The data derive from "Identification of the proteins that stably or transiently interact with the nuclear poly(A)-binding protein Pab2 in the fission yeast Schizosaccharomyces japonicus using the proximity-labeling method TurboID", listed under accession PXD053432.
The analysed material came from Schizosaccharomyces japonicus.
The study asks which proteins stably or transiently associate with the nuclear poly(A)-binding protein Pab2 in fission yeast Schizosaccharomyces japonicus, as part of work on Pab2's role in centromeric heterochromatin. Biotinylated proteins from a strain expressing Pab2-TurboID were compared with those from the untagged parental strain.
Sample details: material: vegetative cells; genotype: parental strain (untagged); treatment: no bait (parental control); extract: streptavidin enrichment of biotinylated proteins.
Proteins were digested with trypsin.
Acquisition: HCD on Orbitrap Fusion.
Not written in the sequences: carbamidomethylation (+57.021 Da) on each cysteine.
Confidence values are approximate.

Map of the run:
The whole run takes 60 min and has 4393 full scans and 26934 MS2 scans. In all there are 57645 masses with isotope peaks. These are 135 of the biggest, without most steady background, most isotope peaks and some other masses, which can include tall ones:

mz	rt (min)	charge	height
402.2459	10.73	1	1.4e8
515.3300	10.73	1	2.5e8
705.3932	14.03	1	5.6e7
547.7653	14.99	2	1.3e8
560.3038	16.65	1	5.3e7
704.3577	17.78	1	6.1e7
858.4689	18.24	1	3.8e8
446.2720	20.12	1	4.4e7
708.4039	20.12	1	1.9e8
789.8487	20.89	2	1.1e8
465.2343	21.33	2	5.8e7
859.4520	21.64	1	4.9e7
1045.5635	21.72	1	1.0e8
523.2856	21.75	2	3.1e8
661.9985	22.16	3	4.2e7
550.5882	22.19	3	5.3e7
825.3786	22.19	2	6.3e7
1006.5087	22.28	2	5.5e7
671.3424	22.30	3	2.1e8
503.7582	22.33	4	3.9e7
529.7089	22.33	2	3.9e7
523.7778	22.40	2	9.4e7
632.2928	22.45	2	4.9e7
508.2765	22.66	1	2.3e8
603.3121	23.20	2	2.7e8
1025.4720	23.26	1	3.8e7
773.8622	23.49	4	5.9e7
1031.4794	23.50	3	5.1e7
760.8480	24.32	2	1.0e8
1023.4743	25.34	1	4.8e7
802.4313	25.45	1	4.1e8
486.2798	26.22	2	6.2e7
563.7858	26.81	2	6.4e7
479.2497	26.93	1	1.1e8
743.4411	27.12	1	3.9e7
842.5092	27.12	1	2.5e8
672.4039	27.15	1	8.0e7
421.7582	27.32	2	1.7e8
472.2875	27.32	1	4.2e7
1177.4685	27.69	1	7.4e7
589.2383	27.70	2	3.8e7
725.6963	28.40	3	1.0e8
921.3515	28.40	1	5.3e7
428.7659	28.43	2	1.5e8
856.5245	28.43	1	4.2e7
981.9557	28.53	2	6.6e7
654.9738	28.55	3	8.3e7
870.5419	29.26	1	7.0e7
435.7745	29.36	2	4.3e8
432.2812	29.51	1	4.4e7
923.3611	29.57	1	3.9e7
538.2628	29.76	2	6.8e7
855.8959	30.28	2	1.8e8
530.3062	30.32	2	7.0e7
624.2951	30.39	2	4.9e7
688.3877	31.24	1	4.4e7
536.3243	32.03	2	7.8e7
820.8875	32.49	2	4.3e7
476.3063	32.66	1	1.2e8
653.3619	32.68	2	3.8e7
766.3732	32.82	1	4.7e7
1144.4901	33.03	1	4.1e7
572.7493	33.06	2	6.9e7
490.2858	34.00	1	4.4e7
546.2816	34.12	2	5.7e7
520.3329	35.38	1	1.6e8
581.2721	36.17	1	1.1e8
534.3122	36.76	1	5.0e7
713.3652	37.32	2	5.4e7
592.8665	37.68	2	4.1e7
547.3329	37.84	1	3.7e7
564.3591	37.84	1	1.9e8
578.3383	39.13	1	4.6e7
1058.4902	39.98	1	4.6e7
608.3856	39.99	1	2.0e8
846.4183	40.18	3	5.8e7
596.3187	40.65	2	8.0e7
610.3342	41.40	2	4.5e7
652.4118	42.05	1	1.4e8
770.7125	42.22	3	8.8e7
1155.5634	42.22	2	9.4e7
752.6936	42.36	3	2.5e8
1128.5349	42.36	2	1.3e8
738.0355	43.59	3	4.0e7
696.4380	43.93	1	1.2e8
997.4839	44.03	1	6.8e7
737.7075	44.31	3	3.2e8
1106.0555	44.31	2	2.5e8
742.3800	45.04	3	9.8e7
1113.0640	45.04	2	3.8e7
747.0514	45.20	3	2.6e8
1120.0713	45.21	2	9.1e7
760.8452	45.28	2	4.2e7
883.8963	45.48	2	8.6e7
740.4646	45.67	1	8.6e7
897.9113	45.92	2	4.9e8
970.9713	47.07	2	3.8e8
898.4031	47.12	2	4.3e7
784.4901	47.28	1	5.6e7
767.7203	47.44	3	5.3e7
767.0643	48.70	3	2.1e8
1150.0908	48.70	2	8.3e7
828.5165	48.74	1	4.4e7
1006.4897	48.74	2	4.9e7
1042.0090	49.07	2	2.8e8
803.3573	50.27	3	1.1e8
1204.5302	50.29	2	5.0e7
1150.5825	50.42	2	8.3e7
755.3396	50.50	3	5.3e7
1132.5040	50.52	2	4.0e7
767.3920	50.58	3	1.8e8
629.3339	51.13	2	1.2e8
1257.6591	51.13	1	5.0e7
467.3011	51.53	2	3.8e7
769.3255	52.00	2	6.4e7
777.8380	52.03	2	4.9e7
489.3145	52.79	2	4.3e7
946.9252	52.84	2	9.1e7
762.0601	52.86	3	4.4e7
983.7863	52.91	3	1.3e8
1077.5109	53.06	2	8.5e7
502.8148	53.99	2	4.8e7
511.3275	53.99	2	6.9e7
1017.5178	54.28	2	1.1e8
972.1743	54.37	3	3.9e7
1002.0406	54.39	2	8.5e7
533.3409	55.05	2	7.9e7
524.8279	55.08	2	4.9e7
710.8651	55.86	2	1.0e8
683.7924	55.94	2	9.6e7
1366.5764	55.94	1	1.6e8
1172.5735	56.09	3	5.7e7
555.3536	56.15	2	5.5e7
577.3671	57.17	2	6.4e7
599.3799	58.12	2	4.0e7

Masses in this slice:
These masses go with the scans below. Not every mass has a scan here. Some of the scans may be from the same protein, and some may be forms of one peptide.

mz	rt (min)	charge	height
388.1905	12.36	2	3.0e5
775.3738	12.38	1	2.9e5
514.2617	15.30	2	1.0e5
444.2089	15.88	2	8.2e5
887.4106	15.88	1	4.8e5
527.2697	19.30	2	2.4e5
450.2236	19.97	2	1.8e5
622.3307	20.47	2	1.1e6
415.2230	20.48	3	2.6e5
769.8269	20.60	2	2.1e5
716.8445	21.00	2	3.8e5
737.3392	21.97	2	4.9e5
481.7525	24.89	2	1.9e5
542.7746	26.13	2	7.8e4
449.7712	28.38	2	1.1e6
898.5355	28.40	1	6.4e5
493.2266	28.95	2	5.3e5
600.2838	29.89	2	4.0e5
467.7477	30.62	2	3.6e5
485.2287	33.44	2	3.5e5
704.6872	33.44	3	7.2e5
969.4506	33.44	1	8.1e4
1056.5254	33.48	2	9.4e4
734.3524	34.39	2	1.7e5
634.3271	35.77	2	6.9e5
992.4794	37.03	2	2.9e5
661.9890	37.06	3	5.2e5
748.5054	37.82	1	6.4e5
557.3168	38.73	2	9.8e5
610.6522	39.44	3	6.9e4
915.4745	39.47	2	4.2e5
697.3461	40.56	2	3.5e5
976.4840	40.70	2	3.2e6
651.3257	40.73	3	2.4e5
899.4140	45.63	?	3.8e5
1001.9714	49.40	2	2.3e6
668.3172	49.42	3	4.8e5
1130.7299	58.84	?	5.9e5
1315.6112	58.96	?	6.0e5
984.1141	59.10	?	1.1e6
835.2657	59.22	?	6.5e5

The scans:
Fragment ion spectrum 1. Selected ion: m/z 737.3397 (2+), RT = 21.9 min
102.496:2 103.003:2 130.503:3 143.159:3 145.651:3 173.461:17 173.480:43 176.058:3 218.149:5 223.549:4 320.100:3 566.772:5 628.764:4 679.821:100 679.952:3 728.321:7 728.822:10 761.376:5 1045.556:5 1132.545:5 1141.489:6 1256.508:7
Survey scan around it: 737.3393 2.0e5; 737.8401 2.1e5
Potential peptides:
1. DPEEIEREEEAK: more likely than not
Matched peaks:
  218.149 y2
  761.376 y6
  1132.545 y9
  566.772 y9(2+)
  679.821 y11(2+)
  1256.508 b10
  628.764 b10(2+)
  728.321 precursor-H2O(2+)
  728.822 precursor-NH3(2+)

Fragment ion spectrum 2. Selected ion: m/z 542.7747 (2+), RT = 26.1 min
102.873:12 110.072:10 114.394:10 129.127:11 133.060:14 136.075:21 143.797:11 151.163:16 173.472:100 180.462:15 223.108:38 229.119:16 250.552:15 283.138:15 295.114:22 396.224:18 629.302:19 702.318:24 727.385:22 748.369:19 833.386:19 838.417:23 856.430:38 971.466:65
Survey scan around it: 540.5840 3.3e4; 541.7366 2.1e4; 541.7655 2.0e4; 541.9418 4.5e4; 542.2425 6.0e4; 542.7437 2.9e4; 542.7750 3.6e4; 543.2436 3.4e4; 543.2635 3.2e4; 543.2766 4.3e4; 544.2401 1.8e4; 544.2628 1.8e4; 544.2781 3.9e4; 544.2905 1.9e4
Potential peptides:
1. LDESVWHAK: more likely than not
Matched peaks:
  727.385 y6
  856.430 y7
  971.466 y8
  229.119 b2
  838.417 y7-H2O
  110.072 Imm-H

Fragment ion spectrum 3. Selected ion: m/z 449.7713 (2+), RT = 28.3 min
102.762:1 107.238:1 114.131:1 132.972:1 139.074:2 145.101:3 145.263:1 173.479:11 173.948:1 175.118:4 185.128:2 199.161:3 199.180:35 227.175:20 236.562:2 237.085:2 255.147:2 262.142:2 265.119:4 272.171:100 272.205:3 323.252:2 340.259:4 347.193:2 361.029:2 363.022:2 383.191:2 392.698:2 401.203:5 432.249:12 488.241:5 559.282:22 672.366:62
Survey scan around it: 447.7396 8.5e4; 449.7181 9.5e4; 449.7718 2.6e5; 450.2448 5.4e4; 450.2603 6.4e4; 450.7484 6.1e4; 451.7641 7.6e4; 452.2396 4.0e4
Potential peptides:
1. LIIATDPR: almost certain
Matched peaks:
  175.118 y1
  272.171 y2
  488.241 y4
  559.282 y5
  672.366 y6
  227.175 b2
  340.259 b3
  255.147 y2-NH3
  199.180 a2
  185.128 IA internal
  401.203 IATD internal

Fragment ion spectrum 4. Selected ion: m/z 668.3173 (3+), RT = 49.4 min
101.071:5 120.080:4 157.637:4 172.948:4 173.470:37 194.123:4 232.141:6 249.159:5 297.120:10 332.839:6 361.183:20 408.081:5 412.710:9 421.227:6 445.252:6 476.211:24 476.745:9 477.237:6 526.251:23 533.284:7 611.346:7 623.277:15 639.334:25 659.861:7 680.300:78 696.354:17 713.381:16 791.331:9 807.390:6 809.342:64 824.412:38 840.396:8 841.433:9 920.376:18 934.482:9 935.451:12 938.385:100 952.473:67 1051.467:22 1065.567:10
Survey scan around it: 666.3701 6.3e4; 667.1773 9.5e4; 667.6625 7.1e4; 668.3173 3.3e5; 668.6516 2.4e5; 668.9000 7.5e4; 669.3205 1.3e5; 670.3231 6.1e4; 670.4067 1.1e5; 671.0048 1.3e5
Potential peptides:
1. LPEGELGQQIEEGFDEGR: almost certain
Matched peaks:
  232.141 y2
  361.183 y3
  476.211 y4
  623.277 y5
  680.300 y6
  809.342 y7
  938.385 y8
  1051.467 y9
  526.251 b5
  639.334 b6
  696.354 b7
  824.412 b8
  952.473 b9
  1065.567 b10
  791.331 y7-H2O
  920.376 y8-H2O
  807.390 b8-NH3
  935.451 b9-NH3
  101.071 Imm-Q
  120.080 Imm-F

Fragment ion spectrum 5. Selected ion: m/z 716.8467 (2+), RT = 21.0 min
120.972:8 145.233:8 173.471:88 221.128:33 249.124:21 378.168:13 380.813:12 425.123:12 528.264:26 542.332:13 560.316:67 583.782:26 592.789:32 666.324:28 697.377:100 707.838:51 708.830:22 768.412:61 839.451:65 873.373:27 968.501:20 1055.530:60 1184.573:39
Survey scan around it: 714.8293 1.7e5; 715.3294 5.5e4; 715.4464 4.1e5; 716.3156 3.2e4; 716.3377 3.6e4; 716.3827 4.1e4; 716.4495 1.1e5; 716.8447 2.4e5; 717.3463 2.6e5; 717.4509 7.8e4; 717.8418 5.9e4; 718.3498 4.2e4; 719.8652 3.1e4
Potential peptides:
1. TFESEAAHGTVQR: almost certain
Matched peaks:
  560.316 y5
  697.377 y6
  768.412 y7
  839.451 y8
  968.501 y9
  1055.530 y10
  528.264 y10(2+)
  1184.573 y11
  592.789 y11(2+)
  666.324 y12(2+)
  249.124 b2
  378.168 b3
  873.373 b8
  583.782 y11-H2O(2+)
  221.128 a2
  707.838 precursor-H2O(2+)

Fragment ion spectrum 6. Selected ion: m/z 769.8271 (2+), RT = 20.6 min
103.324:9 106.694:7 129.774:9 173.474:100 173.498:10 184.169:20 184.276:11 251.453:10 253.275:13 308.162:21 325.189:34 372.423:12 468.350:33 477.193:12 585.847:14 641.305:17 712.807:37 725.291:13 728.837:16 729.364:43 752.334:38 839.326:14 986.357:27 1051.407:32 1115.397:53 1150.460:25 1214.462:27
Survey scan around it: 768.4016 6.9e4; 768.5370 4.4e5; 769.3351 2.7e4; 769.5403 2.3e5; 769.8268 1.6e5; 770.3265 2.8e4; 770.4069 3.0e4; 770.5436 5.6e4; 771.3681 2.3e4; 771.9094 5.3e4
Potential peptides:
1. NPIVEM(+15.99)DGDEM(+15.99)TR: highly likely
Matched peaks:
  839.326 y7
  986.357 y8
  1115.397 y9
  1214.462 y10
  712.807 y12(2+)
  325.189 b3
  1051.407 y9-CH4SO
  308.162 b3-NH3

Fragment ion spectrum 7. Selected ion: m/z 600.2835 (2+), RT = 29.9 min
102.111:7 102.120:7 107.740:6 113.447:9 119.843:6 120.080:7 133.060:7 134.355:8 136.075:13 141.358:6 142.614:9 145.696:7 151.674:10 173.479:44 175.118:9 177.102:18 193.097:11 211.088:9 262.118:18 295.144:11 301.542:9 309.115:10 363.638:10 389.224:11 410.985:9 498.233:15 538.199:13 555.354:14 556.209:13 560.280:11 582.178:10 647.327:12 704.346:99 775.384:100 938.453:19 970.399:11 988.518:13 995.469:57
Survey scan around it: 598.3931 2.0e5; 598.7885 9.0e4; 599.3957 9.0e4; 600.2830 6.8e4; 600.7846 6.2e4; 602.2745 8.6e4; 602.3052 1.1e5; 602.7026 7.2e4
Potential peptides:
1. GFGYAGSTFHR: almost certain
Matched peaks:
  175.118 y1
  647.327 y5
  704.346 y6
  775.384 y7
  938.453 y8
  995.469 y9
  498.233 y9(2+)
  262.118 b3
  177.102 a2
  120.080 Imm-F
  136.075 Imm-Y

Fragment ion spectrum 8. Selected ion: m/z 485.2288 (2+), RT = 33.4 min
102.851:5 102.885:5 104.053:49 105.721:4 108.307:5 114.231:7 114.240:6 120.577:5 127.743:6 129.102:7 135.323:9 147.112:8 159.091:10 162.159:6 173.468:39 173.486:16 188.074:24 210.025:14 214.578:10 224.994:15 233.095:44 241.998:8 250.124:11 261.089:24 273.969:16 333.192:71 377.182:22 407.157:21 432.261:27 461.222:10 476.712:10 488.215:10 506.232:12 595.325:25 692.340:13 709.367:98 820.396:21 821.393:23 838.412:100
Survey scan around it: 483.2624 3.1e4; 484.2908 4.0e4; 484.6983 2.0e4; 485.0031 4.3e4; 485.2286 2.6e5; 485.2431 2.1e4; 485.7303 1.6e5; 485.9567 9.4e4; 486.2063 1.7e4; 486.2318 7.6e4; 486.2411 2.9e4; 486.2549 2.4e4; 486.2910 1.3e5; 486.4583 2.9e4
Potential peptides:
1. MENYVWK: almost certain
Matched peaks:
  147.112 y1
  333.192 y2
  432.261 y3
  595.325 y4
  709.367 y5
  838.412 y6
  261.089 b2
  129.102 y1-H2O
  692.340 y5-NH3
  820.396 y6-H2O
  233.095 a2
  476.712 precursor-NH3(2+)
  377.182 NYV internal
  407.157 ENY internal
  104.053 Imm-M
  159.091 Imm-W

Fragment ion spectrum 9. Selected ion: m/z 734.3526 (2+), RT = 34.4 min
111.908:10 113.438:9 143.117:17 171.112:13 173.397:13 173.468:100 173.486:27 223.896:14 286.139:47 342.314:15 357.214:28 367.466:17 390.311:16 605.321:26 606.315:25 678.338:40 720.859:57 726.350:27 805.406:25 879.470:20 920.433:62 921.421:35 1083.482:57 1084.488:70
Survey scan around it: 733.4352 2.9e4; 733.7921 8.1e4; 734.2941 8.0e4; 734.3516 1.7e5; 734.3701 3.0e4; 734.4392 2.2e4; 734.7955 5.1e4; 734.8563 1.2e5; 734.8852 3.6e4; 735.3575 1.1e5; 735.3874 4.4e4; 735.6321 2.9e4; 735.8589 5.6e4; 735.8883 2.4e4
Potential peptides:
1. GIDVYDAEGNSLSK: highly likely
Matched peaks:
  605.321 y6
  805.406 y8
  920.433 y9
  1083.482 y10
  171.112 b2
  286.139 b3
  143.117 a2
  1084.488 y10 iso1

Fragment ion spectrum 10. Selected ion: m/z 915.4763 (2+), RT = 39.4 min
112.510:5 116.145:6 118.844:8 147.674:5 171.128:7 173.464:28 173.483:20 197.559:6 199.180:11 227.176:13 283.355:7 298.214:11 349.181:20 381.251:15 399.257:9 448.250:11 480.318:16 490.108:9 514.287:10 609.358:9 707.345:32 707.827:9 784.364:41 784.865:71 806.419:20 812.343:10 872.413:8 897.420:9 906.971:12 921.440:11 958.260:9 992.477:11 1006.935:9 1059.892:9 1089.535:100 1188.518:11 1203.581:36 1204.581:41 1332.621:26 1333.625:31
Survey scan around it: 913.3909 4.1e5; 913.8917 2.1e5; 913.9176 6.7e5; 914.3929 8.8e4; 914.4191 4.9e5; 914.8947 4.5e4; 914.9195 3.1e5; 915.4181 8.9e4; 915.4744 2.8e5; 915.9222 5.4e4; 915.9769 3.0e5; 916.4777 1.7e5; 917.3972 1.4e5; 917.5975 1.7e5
Potential peptides:
1. IIATVENPADVCVVSSR: almost certain
Matched peaks:
  349.181 y3
  448.250 y4
  707.345 y6
  806.419 y7
  921.440 y8
  992.477 y9
  1089.535 y10
  1203.581 y11
  1332.621 y12
  227.176 b2
  298.214 b3
  399.257 b4
  707.827 y13-NH3(2+)
  381.251 b4-H2O
  480.318 b5-H2O
  609.358 b6-H2O
  199.180 a2
  906.971 precursor-NH3(2+)
  1204.581 y11 iso1
  1333.625 y12 iso1

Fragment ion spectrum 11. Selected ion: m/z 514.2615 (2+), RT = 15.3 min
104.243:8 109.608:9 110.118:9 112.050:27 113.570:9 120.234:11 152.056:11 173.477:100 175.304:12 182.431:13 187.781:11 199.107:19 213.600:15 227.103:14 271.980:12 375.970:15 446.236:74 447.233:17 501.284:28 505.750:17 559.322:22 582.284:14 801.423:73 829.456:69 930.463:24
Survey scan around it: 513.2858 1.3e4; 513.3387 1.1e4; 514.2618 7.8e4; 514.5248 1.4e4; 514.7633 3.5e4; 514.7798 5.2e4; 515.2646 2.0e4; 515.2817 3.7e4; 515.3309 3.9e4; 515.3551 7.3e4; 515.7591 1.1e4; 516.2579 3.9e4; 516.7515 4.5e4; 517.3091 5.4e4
Potential peptides:
1. PENQLPSSR: almost certain
Matched peaks:
  446.236 y4
  559.322 y5
  801.423 y7
  930.463 y8
  227.103 b2
  582.284 b5
  199.107 a2
  505.750 precursor-NH3(2+)

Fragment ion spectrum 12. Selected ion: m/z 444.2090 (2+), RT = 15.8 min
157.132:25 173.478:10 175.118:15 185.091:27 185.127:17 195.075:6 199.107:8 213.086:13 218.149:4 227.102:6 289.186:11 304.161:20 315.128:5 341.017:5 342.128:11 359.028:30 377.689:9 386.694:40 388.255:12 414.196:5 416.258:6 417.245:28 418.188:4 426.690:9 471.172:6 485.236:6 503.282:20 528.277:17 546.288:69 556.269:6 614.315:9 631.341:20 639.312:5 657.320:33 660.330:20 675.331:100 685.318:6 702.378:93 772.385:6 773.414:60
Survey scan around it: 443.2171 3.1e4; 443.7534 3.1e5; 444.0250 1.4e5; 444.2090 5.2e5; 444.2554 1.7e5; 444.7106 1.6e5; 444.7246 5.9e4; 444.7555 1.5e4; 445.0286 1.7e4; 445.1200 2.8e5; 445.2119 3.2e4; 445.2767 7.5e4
Potential peptides:
1. DPEEIER: almost certain
Matched peaks:
  175.118 y1
  304.161 y2
  417.245 y3
  546.288 y4
  675.331 y5
  772.385 y6
  386.694 y6(2+)
  213.086 b2
  342.128 b3
  471.172 b4
  528.277 y4-H2O
  657.320 y5-H2O
  377.689 y6-H2O(2+)
  195.075 b2-H2O
  185.091 a2
  199.107 PE-CO internal
  227.102 PE internal

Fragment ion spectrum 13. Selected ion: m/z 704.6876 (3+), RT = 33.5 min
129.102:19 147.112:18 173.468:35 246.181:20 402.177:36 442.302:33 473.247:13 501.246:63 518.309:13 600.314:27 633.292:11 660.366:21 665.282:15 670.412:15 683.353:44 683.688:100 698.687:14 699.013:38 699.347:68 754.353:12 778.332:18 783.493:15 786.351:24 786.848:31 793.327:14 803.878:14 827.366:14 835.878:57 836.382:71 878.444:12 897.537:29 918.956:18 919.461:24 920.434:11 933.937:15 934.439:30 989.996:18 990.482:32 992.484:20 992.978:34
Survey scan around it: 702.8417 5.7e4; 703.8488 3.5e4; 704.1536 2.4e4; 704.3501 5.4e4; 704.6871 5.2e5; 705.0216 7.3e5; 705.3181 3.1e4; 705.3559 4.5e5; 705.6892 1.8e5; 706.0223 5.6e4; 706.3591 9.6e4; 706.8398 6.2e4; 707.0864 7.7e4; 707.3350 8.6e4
Potential peptides:
1. KM(+15.99)EDICPSTHNLEVPVVK: almost certain
Matched peaks:
  147.112 y1
  246.181 y2
  442.302 y4
  670.412 y6
  783.493 y7
  897.537 y8
  660.366 y12(2+)
  918.956 y16(2+)
  992.484 y17(2+)
  633.292 b5
  793.327 b6
  665.282 b11(2+)
  786.351 b13(2+)
  835.878 b14(2+)
  933.937 b16(2+)
  129.102 y1-H2O
  827.366 b14-NH3(2+)
  683.353 precursor-CH4SO(3+)
  698.687 precursor-H2O(3+)
  699.013 precursor-NH3(3+)
  683.688 precursor-CH4SO(3+) iso1
  699.347 precursor-NH3(3+) iso1
  786.848 b13(2+) iso1
  836.382 b14(2+) iso1
  919.461 y16(2+) iso1
  934.439 b16(2+) iso1
  992.978 y17(2+) iso1

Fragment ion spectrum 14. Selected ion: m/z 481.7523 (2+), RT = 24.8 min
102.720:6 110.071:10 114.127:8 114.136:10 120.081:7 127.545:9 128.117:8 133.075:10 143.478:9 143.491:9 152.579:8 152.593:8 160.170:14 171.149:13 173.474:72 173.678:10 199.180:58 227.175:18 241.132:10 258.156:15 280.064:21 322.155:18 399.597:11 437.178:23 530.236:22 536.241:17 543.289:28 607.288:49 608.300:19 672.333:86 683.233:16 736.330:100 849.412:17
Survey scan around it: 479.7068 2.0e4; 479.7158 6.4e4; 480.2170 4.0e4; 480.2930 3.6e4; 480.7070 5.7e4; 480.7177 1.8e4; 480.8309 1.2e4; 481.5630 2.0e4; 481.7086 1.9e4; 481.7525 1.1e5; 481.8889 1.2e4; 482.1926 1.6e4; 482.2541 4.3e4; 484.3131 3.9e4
Potential peptides:
1. LLEAVDM(+15.99)R: almost certain
Matched peaks:
  322.155 y2
  437.178 y3
  536.241 y4
  607.288 y5
  736.330 y6
  849.412 y7
  227.175 b2
  258.156 y2-CH4SO
  543.289 y5-CH4SO
  672.333 y6-CH4SO
  199.180 a2

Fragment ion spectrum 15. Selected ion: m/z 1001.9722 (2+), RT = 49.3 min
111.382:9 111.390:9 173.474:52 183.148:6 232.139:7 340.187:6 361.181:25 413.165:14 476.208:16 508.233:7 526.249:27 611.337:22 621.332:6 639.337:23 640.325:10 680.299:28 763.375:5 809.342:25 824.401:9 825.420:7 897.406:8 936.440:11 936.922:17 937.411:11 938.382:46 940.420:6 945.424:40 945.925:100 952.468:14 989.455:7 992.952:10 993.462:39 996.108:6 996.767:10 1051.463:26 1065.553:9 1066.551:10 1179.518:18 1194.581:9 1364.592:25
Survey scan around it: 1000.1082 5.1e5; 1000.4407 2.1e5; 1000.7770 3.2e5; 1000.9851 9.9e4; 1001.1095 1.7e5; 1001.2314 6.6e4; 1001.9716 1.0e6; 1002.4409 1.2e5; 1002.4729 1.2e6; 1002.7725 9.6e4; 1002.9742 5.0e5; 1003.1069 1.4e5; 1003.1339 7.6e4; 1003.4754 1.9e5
Same neutral mass as scan 4, in a different charge state and at about the same time. Shared peaks include that scan's b10, y2, y3, y4, y6, y7, y8 and y9.
Potential peptides:
1. LPEGELGQQIEEGFDEGR: almost certain
Matched peaks:
  232.139 y2
  361.181 y3
  476.208 y4
  680.299 y6
  809.342 y7
  938.382 y8
  1051.463 y9
  1179.518 y10
  1364.592 y12
  945.424 y17(2+)
  340.187 b3
  526.249 b5
  639.337 b6
  952.468 b9
  1065.553 b10
  1194.581 b11
  508.233 b5-H2O
  183.148 a2
  611.337 a6
  992.952 precursor-H2O(2+)
  993.462 precursor-NH3(2+)
  413.165 PEGE internal
  1066.551 b10 iso1

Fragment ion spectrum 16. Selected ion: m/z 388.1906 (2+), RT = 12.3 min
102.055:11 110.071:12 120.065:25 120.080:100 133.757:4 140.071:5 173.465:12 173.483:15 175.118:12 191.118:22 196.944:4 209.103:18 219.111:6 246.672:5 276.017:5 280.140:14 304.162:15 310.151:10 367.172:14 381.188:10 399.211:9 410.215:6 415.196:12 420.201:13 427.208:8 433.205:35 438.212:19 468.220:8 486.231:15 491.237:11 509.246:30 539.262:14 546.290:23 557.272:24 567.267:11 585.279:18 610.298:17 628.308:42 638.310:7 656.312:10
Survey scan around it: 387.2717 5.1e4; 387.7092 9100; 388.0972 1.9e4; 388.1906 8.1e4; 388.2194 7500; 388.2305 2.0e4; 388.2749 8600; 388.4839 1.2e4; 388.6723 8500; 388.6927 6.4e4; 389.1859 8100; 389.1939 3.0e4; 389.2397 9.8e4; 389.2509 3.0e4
Potential peptides:
1. FAAHTGAT: almost certain
Matched peaks:
  120.065 y1
  486.231 y5
  557.272 y6
  628.308 y7
  219.111 b2
  427.208 b4
  585.279 b6
  656.312 b7
  102.055 y1-H2O
  468.220 y5-H2O
  539.262 y6-H2O
  610.298 y7-H2O
  567.267 b6-H2O
  638.310 b7-H2O
  191.118 a2
  399.211 a4
  209.103 AH internal
  280.140 AAH internal
  310.151 AHT internal
  367.172 AHTG internal
  381.188 AAHT internal
  110.071 Imm-H
  120.080 Imm-F

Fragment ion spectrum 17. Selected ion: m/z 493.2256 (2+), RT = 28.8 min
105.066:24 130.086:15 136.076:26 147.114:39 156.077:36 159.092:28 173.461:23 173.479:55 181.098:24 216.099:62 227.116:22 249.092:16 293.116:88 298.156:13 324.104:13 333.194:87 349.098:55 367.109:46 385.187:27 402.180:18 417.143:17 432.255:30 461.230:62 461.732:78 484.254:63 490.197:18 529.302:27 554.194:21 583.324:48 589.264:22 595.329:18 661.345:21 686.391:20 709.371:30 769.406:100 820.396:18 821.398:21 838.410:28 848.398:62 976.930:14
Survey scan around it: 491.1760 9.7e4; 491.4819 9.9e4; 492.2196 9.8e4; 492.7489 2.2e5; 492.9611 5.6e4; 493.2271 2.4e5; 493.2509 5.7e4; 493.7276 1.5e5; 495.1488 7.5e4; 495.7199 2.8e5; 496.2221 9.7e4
Relative to scan 8, this peptide measures about 15.99 Da heavier. Shared peaks include scan 8's y1, y2, y4, y5 and y6.
Potential peptides:
1. M(+15.99)ENYVWK: almost certain
Matched peaks:
  147.114 y1
  333.194 y2
  595.329 y4
  709.371 y5
  838.410 y6
  554.194 b4
  130.086 y1-NH3
  820.396 y6-H2O
  490.197 b4-CH4SO
  589.264 b5-CH4SO
  249.092 a2
  461.230 precursor-CH4SO(2+)
  136.076 Imm-Y
  159.092 Imm-W

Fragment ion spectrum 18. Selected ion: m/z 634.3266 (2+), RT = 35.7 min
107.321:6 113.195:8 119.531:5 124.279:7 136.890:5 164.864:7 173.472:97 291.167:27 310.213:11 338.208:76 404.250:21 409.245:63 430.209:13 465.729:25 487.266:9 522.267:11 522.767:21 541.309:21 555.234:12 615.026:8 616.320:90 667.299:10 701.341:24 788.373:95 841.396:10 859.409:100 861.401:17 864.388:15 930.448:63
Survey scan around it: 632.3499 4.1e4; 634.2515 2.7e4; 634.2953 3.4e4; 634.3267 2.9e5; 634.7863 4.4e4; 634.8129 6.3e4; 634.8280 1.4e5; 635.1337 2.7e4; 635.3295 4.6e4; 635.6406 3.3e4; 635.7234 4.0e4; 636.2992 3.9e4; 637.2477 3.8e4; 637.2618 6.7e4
Potential peptides:
1. (-17.03)-QLLAASCHIGSK: almost certain
Matched peaks:
  291.167 y3
  404.250 y4
  541.309 y5
  701.341 y6
  788.373 y7
  859.409 y8
  430.209 y8(2+)
  930.448 y9
  465.729 y9(2+)
  522.267 y10(2+)
  338.208 b3
  409.245 b4
  841.396 y8-H2O
  310.213 a3

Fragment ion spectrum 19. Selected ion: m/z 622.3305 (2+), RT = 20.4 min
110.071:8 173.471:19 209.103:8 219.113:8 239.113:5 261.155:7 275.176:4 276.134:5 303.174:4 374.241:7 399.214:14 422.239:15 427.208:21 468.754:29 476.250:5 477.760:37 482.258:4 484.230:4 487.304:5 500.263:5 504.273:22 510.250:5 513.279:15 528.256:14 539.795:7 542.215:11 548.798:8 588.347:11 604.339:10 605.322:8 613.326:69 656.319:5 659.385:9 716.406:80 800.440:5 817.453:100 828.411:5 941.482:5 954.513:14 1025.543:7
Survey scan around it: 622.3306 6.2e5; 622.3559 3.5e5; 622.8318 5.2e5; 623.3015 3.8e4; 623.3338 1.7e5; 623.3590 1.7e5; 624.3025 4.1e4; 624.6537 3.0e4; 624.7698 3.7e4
Relative to scan 16, the neutral mass is about 468.28 Da heavier. The peaks in common include that scan's b2, b4 and b7. Shifted by that mass: scan 16's y1 to 588.347 (y6 here), y5 to 954.513 (y10 here), y6 to 1025.543 (y11 here).
Potential peptides:
1. FAAHTGATAIAGR: almost certain
Matched peaks:
  303.174 y3
  487.304 y5
  588.347 y6
  659.385 y7
  716.406 y8
  817.453 y9
  954.513 y10
  477.760 y10(2+)
  1025.543 y11
  513.279 y11(2+)
  548.798 y12(2+)
  219.113 b2
  427.208 b4
  528.256 b5
  656.319 b7
  828.411 b9
  941.482 b10
  468.754 y10-H2O(2+)
  504.273 y11-H2O(2+)
  539.795 y12-H2O(2+)
  510.250 b5-H2O
  399.214 a4
  500.263 a5
  613.326 precursor-H2O(2+)
  209.103 AH internal
  239.113 HT internal
  110.071 Imm-H

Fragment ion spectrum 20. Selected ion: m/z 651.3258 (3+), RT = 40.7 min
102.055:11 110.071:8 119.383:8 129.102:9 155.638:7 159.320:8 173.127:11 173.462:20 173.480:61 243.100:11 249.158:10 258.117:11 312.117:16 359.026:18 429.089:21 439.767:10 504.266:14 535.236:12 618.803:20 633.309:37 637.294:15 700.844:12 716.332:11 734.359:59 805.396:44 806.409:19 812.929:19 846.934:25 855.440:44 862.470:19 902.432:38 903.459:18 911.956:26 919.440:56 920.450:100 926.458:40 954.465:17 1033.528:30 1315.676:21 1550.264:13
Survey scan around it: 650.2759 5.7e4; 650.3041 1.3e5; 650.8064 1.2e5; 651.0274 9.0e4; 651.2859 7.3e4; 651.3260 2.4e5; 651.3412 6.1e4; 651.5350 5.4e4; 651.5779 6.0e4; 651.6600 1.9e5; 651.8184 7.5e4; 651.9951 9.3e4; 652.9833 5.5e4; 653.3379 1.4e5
Potential peptides:
1. (+42.01)-AESVAHPSVLNATEEDIK: highly likely
Matched peaks:
  504.266 y4
  633.309 y5
  805.396 y7
  919.440 y8
  1315.676 y12
  855.440 y16(2+)
  243.100 b2
  637.294 b6
  920.450 b9
  1033.528 b10
  129.102 y1-H2O
  846.934 y16-NH3(2+)
  312.117 b3-H2O
  716.332 b7-H2O
  902.432 b9-H2O
  102.055 Imm-E
  110.071 Imm-H

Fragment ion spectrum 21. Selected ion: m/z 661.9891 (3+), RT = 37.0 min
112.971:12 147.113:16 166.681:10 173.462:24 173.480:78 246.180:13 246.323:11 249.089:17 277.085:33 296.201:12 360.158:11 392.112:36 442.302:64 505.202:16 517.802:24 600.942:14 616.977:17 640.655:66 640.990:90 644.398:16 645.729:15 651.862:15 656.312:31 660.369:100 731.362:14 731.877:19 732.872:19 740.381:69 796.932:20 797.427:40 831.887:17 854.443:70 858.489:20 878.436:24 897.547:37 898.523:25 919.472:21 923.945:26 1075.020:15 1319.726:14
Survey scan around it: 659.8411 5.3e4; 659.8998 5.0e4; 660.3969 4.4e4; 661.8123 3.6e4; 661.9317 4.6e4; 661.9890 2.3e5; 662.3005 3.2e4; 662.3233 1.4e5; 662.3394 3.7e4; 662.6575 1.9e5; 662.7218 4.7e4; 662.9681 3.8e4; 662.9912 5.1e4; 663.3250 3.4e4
Against scan 13, this peptide measures about 128.10 Da lighter. Shared peaks include scan 13's y1, y2, y4, y8 and y12(2+). Moved by the same mass: scan 13's b5 to 505.202 (b4 here).
Potential peptides:
1. M(+15.99)EDICPSTHNLEVPVVK: almost certain
Matched peaks:
  147.113 y1
  246.180 y2
  442.302 y4
  897.547 y8
  517.802 y9(2+)
  1319.726 y12
  660.369 y12(2+)
  740.381 y13(2+)
  796.932 y14(2+)
  854.443 y15(2+)
  277.085 b2
  392.112 b3
  505.202 b4
  651.862 y12-NH3(2+)
  731.877 y13-NH3(2+)
  249.089 a2
  640.655 precursor-CH4SO(3+)
  656.312 precursor-NH3(3+)
  640.990 precursor-CH4SO(3+) iso1

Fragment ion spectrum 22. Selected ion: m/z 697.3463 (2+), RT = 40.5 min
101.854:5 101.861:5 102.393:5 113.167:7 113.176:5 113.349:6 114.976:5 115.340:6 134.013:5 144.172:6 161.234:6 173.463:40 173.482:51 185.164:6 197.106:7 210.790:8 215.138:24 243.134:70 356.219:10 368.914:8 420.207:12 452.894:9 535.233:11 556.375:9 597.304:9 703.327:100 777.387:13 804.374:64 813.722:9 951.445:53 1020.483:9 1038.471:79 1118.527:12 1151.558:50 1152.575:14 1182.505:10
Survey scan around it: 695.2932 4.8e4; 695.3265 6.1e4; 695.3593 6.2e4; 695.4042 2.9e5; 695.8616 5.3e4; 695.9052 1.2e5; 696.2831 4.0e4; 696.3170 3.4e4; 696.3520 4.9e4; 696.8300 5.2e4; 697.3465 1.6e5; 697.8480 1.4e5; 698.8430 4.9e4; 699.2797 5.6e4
Potential peptides:
1. LELSFTPADGSEK: almost certain
Matched peaks:
  420.207 y4
  535.233 y5
  703.327 y7
  804.374 y8
  951.445 y9
  1038.471 y10
  1151.558 y11
  243.134 b2
  356.219 b3
  1118.527 b11
  215.138 a2

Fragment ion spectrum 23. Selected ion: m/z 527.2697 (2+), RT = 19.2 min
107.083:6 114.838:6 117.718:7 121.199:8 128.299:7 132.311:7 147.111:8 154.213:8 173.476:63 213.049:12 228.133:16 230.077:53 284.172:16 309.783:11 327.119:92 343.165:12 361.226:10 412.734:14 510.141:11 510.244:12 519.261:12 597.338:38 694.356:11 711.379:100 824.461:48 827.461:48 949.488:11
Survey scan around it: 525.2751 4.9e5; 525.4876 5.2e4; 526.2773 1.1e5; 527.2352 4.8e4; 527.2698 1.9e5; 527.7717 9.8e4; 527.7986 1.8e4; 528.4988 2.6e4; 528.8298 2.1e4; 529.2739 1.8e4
Potential peptides:
1. DNLNAELHK: almost certain
Matched peaks:
  147.111 y1
  284.172 y2
  597.338 y5
  711.379 y6
  824.461 y7
  412.734 y7(2+)
  230.077 b2
  343.165 b3
  694.356 y6-NH3
  213.049 b2-NH3
  228.133 NL internal

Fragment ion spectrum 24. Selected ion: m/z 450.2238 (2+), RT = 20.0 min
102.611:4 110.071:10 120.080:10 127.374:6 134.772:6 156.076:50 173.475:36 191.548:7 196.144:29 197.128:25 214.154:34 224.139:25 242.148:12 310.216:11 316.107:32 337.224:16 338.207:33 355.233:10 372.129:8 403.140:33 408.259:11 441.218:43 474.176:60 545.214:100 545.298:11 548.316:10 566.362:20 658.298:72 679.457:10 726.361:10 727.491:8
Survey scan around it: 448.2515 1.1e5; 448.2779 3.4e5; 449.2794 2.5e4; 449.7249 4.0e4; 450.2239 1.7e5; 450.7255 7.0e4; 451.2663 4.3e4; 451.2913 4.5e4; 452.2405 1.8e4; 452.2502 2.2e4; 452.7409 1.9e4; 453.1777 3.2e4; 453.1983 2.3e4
Potential peptides:
1. QLLAASCH: almost certain
Matched peaks:
  156.076 y1
  316.107 y2
  403.140 y3
  474.176 y4
  545.214 y5
  658.298 y6
  242.148 b2
  355.233 b3
  224.139 b2-H2O
  337.224 b3-H2O
  338.207 b3-NH3
  408.259 b4-H2O
  726.361 b7-H2O
  214.154 a2
  441.218 precursor-H2O(2+)
  110.071 Imm-H

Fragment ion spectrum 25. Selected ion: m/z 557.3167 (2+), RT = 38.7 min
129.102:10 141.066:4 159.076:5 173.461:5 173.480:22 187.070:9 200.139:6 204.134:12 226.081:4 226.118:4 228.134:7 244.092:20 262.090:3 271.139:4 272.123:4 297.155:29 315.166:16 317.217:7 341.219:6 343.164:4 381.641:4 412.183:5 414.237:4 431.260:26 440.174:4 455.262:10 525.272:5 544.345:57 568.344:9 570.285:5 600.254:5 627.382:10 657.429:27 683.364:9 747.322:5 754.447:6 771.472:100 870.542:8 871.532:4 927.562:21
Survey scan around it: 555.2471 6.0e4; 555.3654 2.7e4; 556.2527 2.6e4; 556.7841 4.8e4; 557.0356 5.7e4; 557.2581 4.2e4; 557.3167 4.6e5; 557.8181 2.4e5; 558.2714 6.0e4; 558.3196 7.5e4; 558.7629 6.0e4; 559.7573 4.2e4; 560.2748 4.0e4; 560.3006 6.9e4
Potential peptides:
1. ADGVNIINIGK: almost certain
Matched peaks:
  204.134 y2
  317.217 y3
  431.260 y4
  544.345 y5
  657.429 y6
  771.472 y7
  870.542 y8
  927.562 y9
  187.070 b2
  244.092 b3
  343.164 b4
  570.285 b6
  683.364 b7
  129.102 y1-H2O
  414.237 y4-NH3
  754.447 y7-NH3
  226.081 b3-H2O
  440.174 b5-NH3
  159.076 a2
  315.166 a4
  200.139 NI-CO internal
  228.134 NI internal
  271.139 GVN internal
  272.123 DGV internal
  341.219 NII internal
  455.262 NIIN internal

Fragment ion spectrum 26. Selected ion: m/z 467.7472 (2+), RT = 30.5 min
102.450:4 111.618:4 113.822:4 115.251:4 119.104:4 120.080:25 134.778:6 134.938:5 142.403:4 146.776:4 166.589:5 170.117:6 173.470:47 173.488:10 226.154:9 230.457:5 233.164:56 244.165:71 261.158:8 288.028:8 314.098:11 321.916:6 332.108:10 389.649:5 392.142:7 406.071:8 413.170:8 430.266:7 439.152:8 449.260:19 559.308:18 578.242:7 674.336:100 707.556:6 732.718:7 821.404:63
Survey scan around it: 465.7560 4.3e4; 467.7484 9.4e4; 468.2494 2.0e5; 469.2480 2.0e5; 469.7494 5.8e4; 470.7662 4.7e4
Potential peptides:
1. LFDESVPK: almost certain
Matched peaks:
  244.165 y2
  430.266 y4
  559.308 y5
  674.336 y6
  821.404 y7
  261.158 b2
  226.154 y2-H2O
  233.164 a2
  314.098 DES-H2O internal
  332.108 DES internal
  392.142 FDE internal
  120.080 Imm-F

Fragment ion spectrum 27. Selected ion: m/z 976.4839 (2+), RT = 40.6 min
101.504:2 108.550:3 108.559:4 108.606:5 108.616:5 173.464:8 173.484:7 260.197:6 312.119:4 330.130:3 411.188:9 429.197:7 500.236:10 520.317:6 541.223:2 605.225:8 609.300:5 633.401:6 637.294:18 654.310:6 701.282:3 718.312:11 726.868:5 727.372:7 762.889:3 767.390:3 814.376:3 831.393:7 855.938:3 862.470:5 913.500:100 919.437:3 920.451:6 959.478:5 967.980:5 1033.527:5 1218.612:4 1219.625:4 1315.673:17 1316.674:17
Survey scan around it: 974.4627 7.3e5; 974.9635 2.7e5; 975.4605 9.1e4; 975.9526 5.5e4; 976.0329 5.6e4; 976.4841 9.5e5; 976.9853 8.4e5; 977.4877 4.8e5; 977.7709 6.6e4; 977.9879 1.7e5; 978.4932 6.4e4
The same neutral mass as scan 20, in a different charge state and at about the same time. Shared peaks include that scan's b6, b9, b10, y8 and y12.
Potential peptides:
1. (+42.01)-AESVAHPSVLNATEEDIK: highly likely
Matched peaks:
  260.197 y2
  919.437 y8
  1315.673 y12
  726.868 y13(2+)
  330.130 b3
  429.197 b4
  500.236 b5
  637.294 b6
  920.451 b9
  1033.527 b10
  1218.612 b12
  312.119 b3-H2O
  411.188 b4-H2O
  609.300 a6
  967.980 precursor-NH3(2+)
  727.372 y13(2+) iso1
  1219.625 b12 iso1
  1316.674 y12 iso1

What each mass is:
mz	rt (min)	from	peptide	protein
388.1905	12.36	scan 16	FAAHTGAT	rps0c (or a close relative)
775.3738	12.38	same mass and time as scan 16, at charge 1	FAAHTGAT	rps0c (or a close relative)
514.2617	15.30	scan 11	PENQLPSSR	fsf1
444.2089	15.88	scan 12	DPEEIER	rps0c (or a close relative)
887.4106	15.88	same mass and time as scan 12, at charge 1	DPEEIER	rps0c (or a close relative)
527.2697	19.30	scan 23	DNLNAELHK	idp1
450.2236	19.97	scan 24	QLLAASCH	rps0c (or a close relative)
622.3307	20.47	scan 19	FAAHTGATAIAGR	rps0c (or a close relative)
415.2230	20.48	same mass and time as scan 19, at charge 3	FAAHTGATAIAGR	rps0c (or a close relative)
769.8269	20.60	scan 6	NPIVEM(+15.99)DGDEM(+15.99)TR	idp1
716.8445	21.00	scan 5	TFESEAAHGTVQR	idp1
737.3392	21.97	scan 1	DPEEIEREEEAK (uncertain)	rps0c (or a close relative), if the peptide is right
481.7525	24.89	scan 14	LLEAVDM(+15.99)R	uap56
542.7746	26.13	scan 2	LDESVWHAK (uncertain)	fsf1, if the peptide is right
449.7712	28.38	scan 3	LIIATDPR	rps0c (or a close relative)
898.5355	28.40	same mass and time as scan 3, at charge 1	LIIATDPR	rps0c (or a close relative)
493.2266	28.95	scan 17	M(+15.99)ENYVWK	rps0c (or a close relative)
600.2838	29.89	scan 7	GFGYAGSTFHR	Peptidyl-prolyl cis-trans isomerase (B6K057)
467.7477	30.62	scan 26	LFDESVPK	Peptidyl-prolyl cis-trans isomerase (B6K057)
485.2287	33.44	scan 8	MENYVWK	rps0c (or a close relative)
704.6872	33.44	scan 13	KM(+15.99)EDICPSTHNLEVPVVK	tif512
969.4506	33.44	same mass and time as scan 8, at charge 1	MENYVWK	rps0c (or a close relative)
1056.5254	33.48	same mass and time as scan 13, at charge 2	KM(+15.99)EDICPSTHNLEVPVVK	tif512
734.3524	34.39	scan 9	GIDVYDAEGNSLSK	fsf1
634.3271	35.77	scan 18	(-17.03)-QLLAASCHIGSK	rps0c (or a close relative)
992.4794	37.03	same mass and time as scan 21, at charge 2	M(+15.99)EDICPSTHNLEVPVVK	tif512
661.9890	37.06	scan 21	M(+15.99)EDICPSTHNLEVPVVK	tif512
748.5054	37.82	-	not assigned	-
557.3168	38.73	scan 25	ADGVNIINIGK	rps0c (or a close relative)
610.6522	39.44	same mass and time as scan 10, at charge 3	IIATVENPADVCVVSSR	rps0c
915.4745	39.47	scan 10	IIATVENPADVCVVSSR	rps0c
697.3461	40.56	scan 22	LELSFTPADGSEK	idp1
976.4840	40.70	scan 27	(+42.01)-AESVAHPSVLNATEEDIK	rps0c (or a close relative)
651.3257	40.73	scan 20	(+42.01)-AESVAHPSVLNATEEDIK	rps0c (or a close relative)
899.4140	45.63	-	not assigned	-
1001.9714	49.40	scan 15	LPEGELGQQIEEGFDEGR	tif512
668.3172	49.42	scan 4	LPEGELGQQIEEGFDEGR	tif512
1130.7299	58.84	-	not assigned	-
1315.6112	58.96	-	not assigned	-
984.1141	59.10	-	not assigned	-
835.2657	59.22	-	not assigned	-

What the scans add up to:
- Scans 3, 8, 10, 12, 16, 17, 18, 19, 20, 24, 25 and 27: 10 peptides of Small ribosomal subunit protein uS2C (rps0c, B6K2L2). These scans cover residues 2-31, 37-43, 46-56, 67-83, 93-105, 124-131 and 209-215 of its 289 residues. 9 of the peptides could also come from a close relative. Scan 1 may belong here too.
- Scans 4, 13, 15 and 21: 3 peptides of Eukaryotic translation initiation factor 5A (tif512, B6K190). These scans cover residues 69-86 and 115-132 of its 156 residues.
- Scans 5, 6, 22 and 23: 4 peptides of Isocitrate dehydrogenase [NADP] (idp1, B6K6M5). These scans cover residues 43-55, 187-199, 336-348 and 432-440 of its 442 residues.
- Scans 7 and 26: 2 peptides of Peptidyl-prolyl cis-trans isomerase (SJAG_01246, B6K057). These scans cover residues 22-29 and 43-53 of its 164 residues.
- Scans 9 and 11: 2 peptides of Sidoreflexin (fsf1, B6K782). These scans cover residues 2-10 and 204-217 of its 322 residues. Scan 2 may belong here too.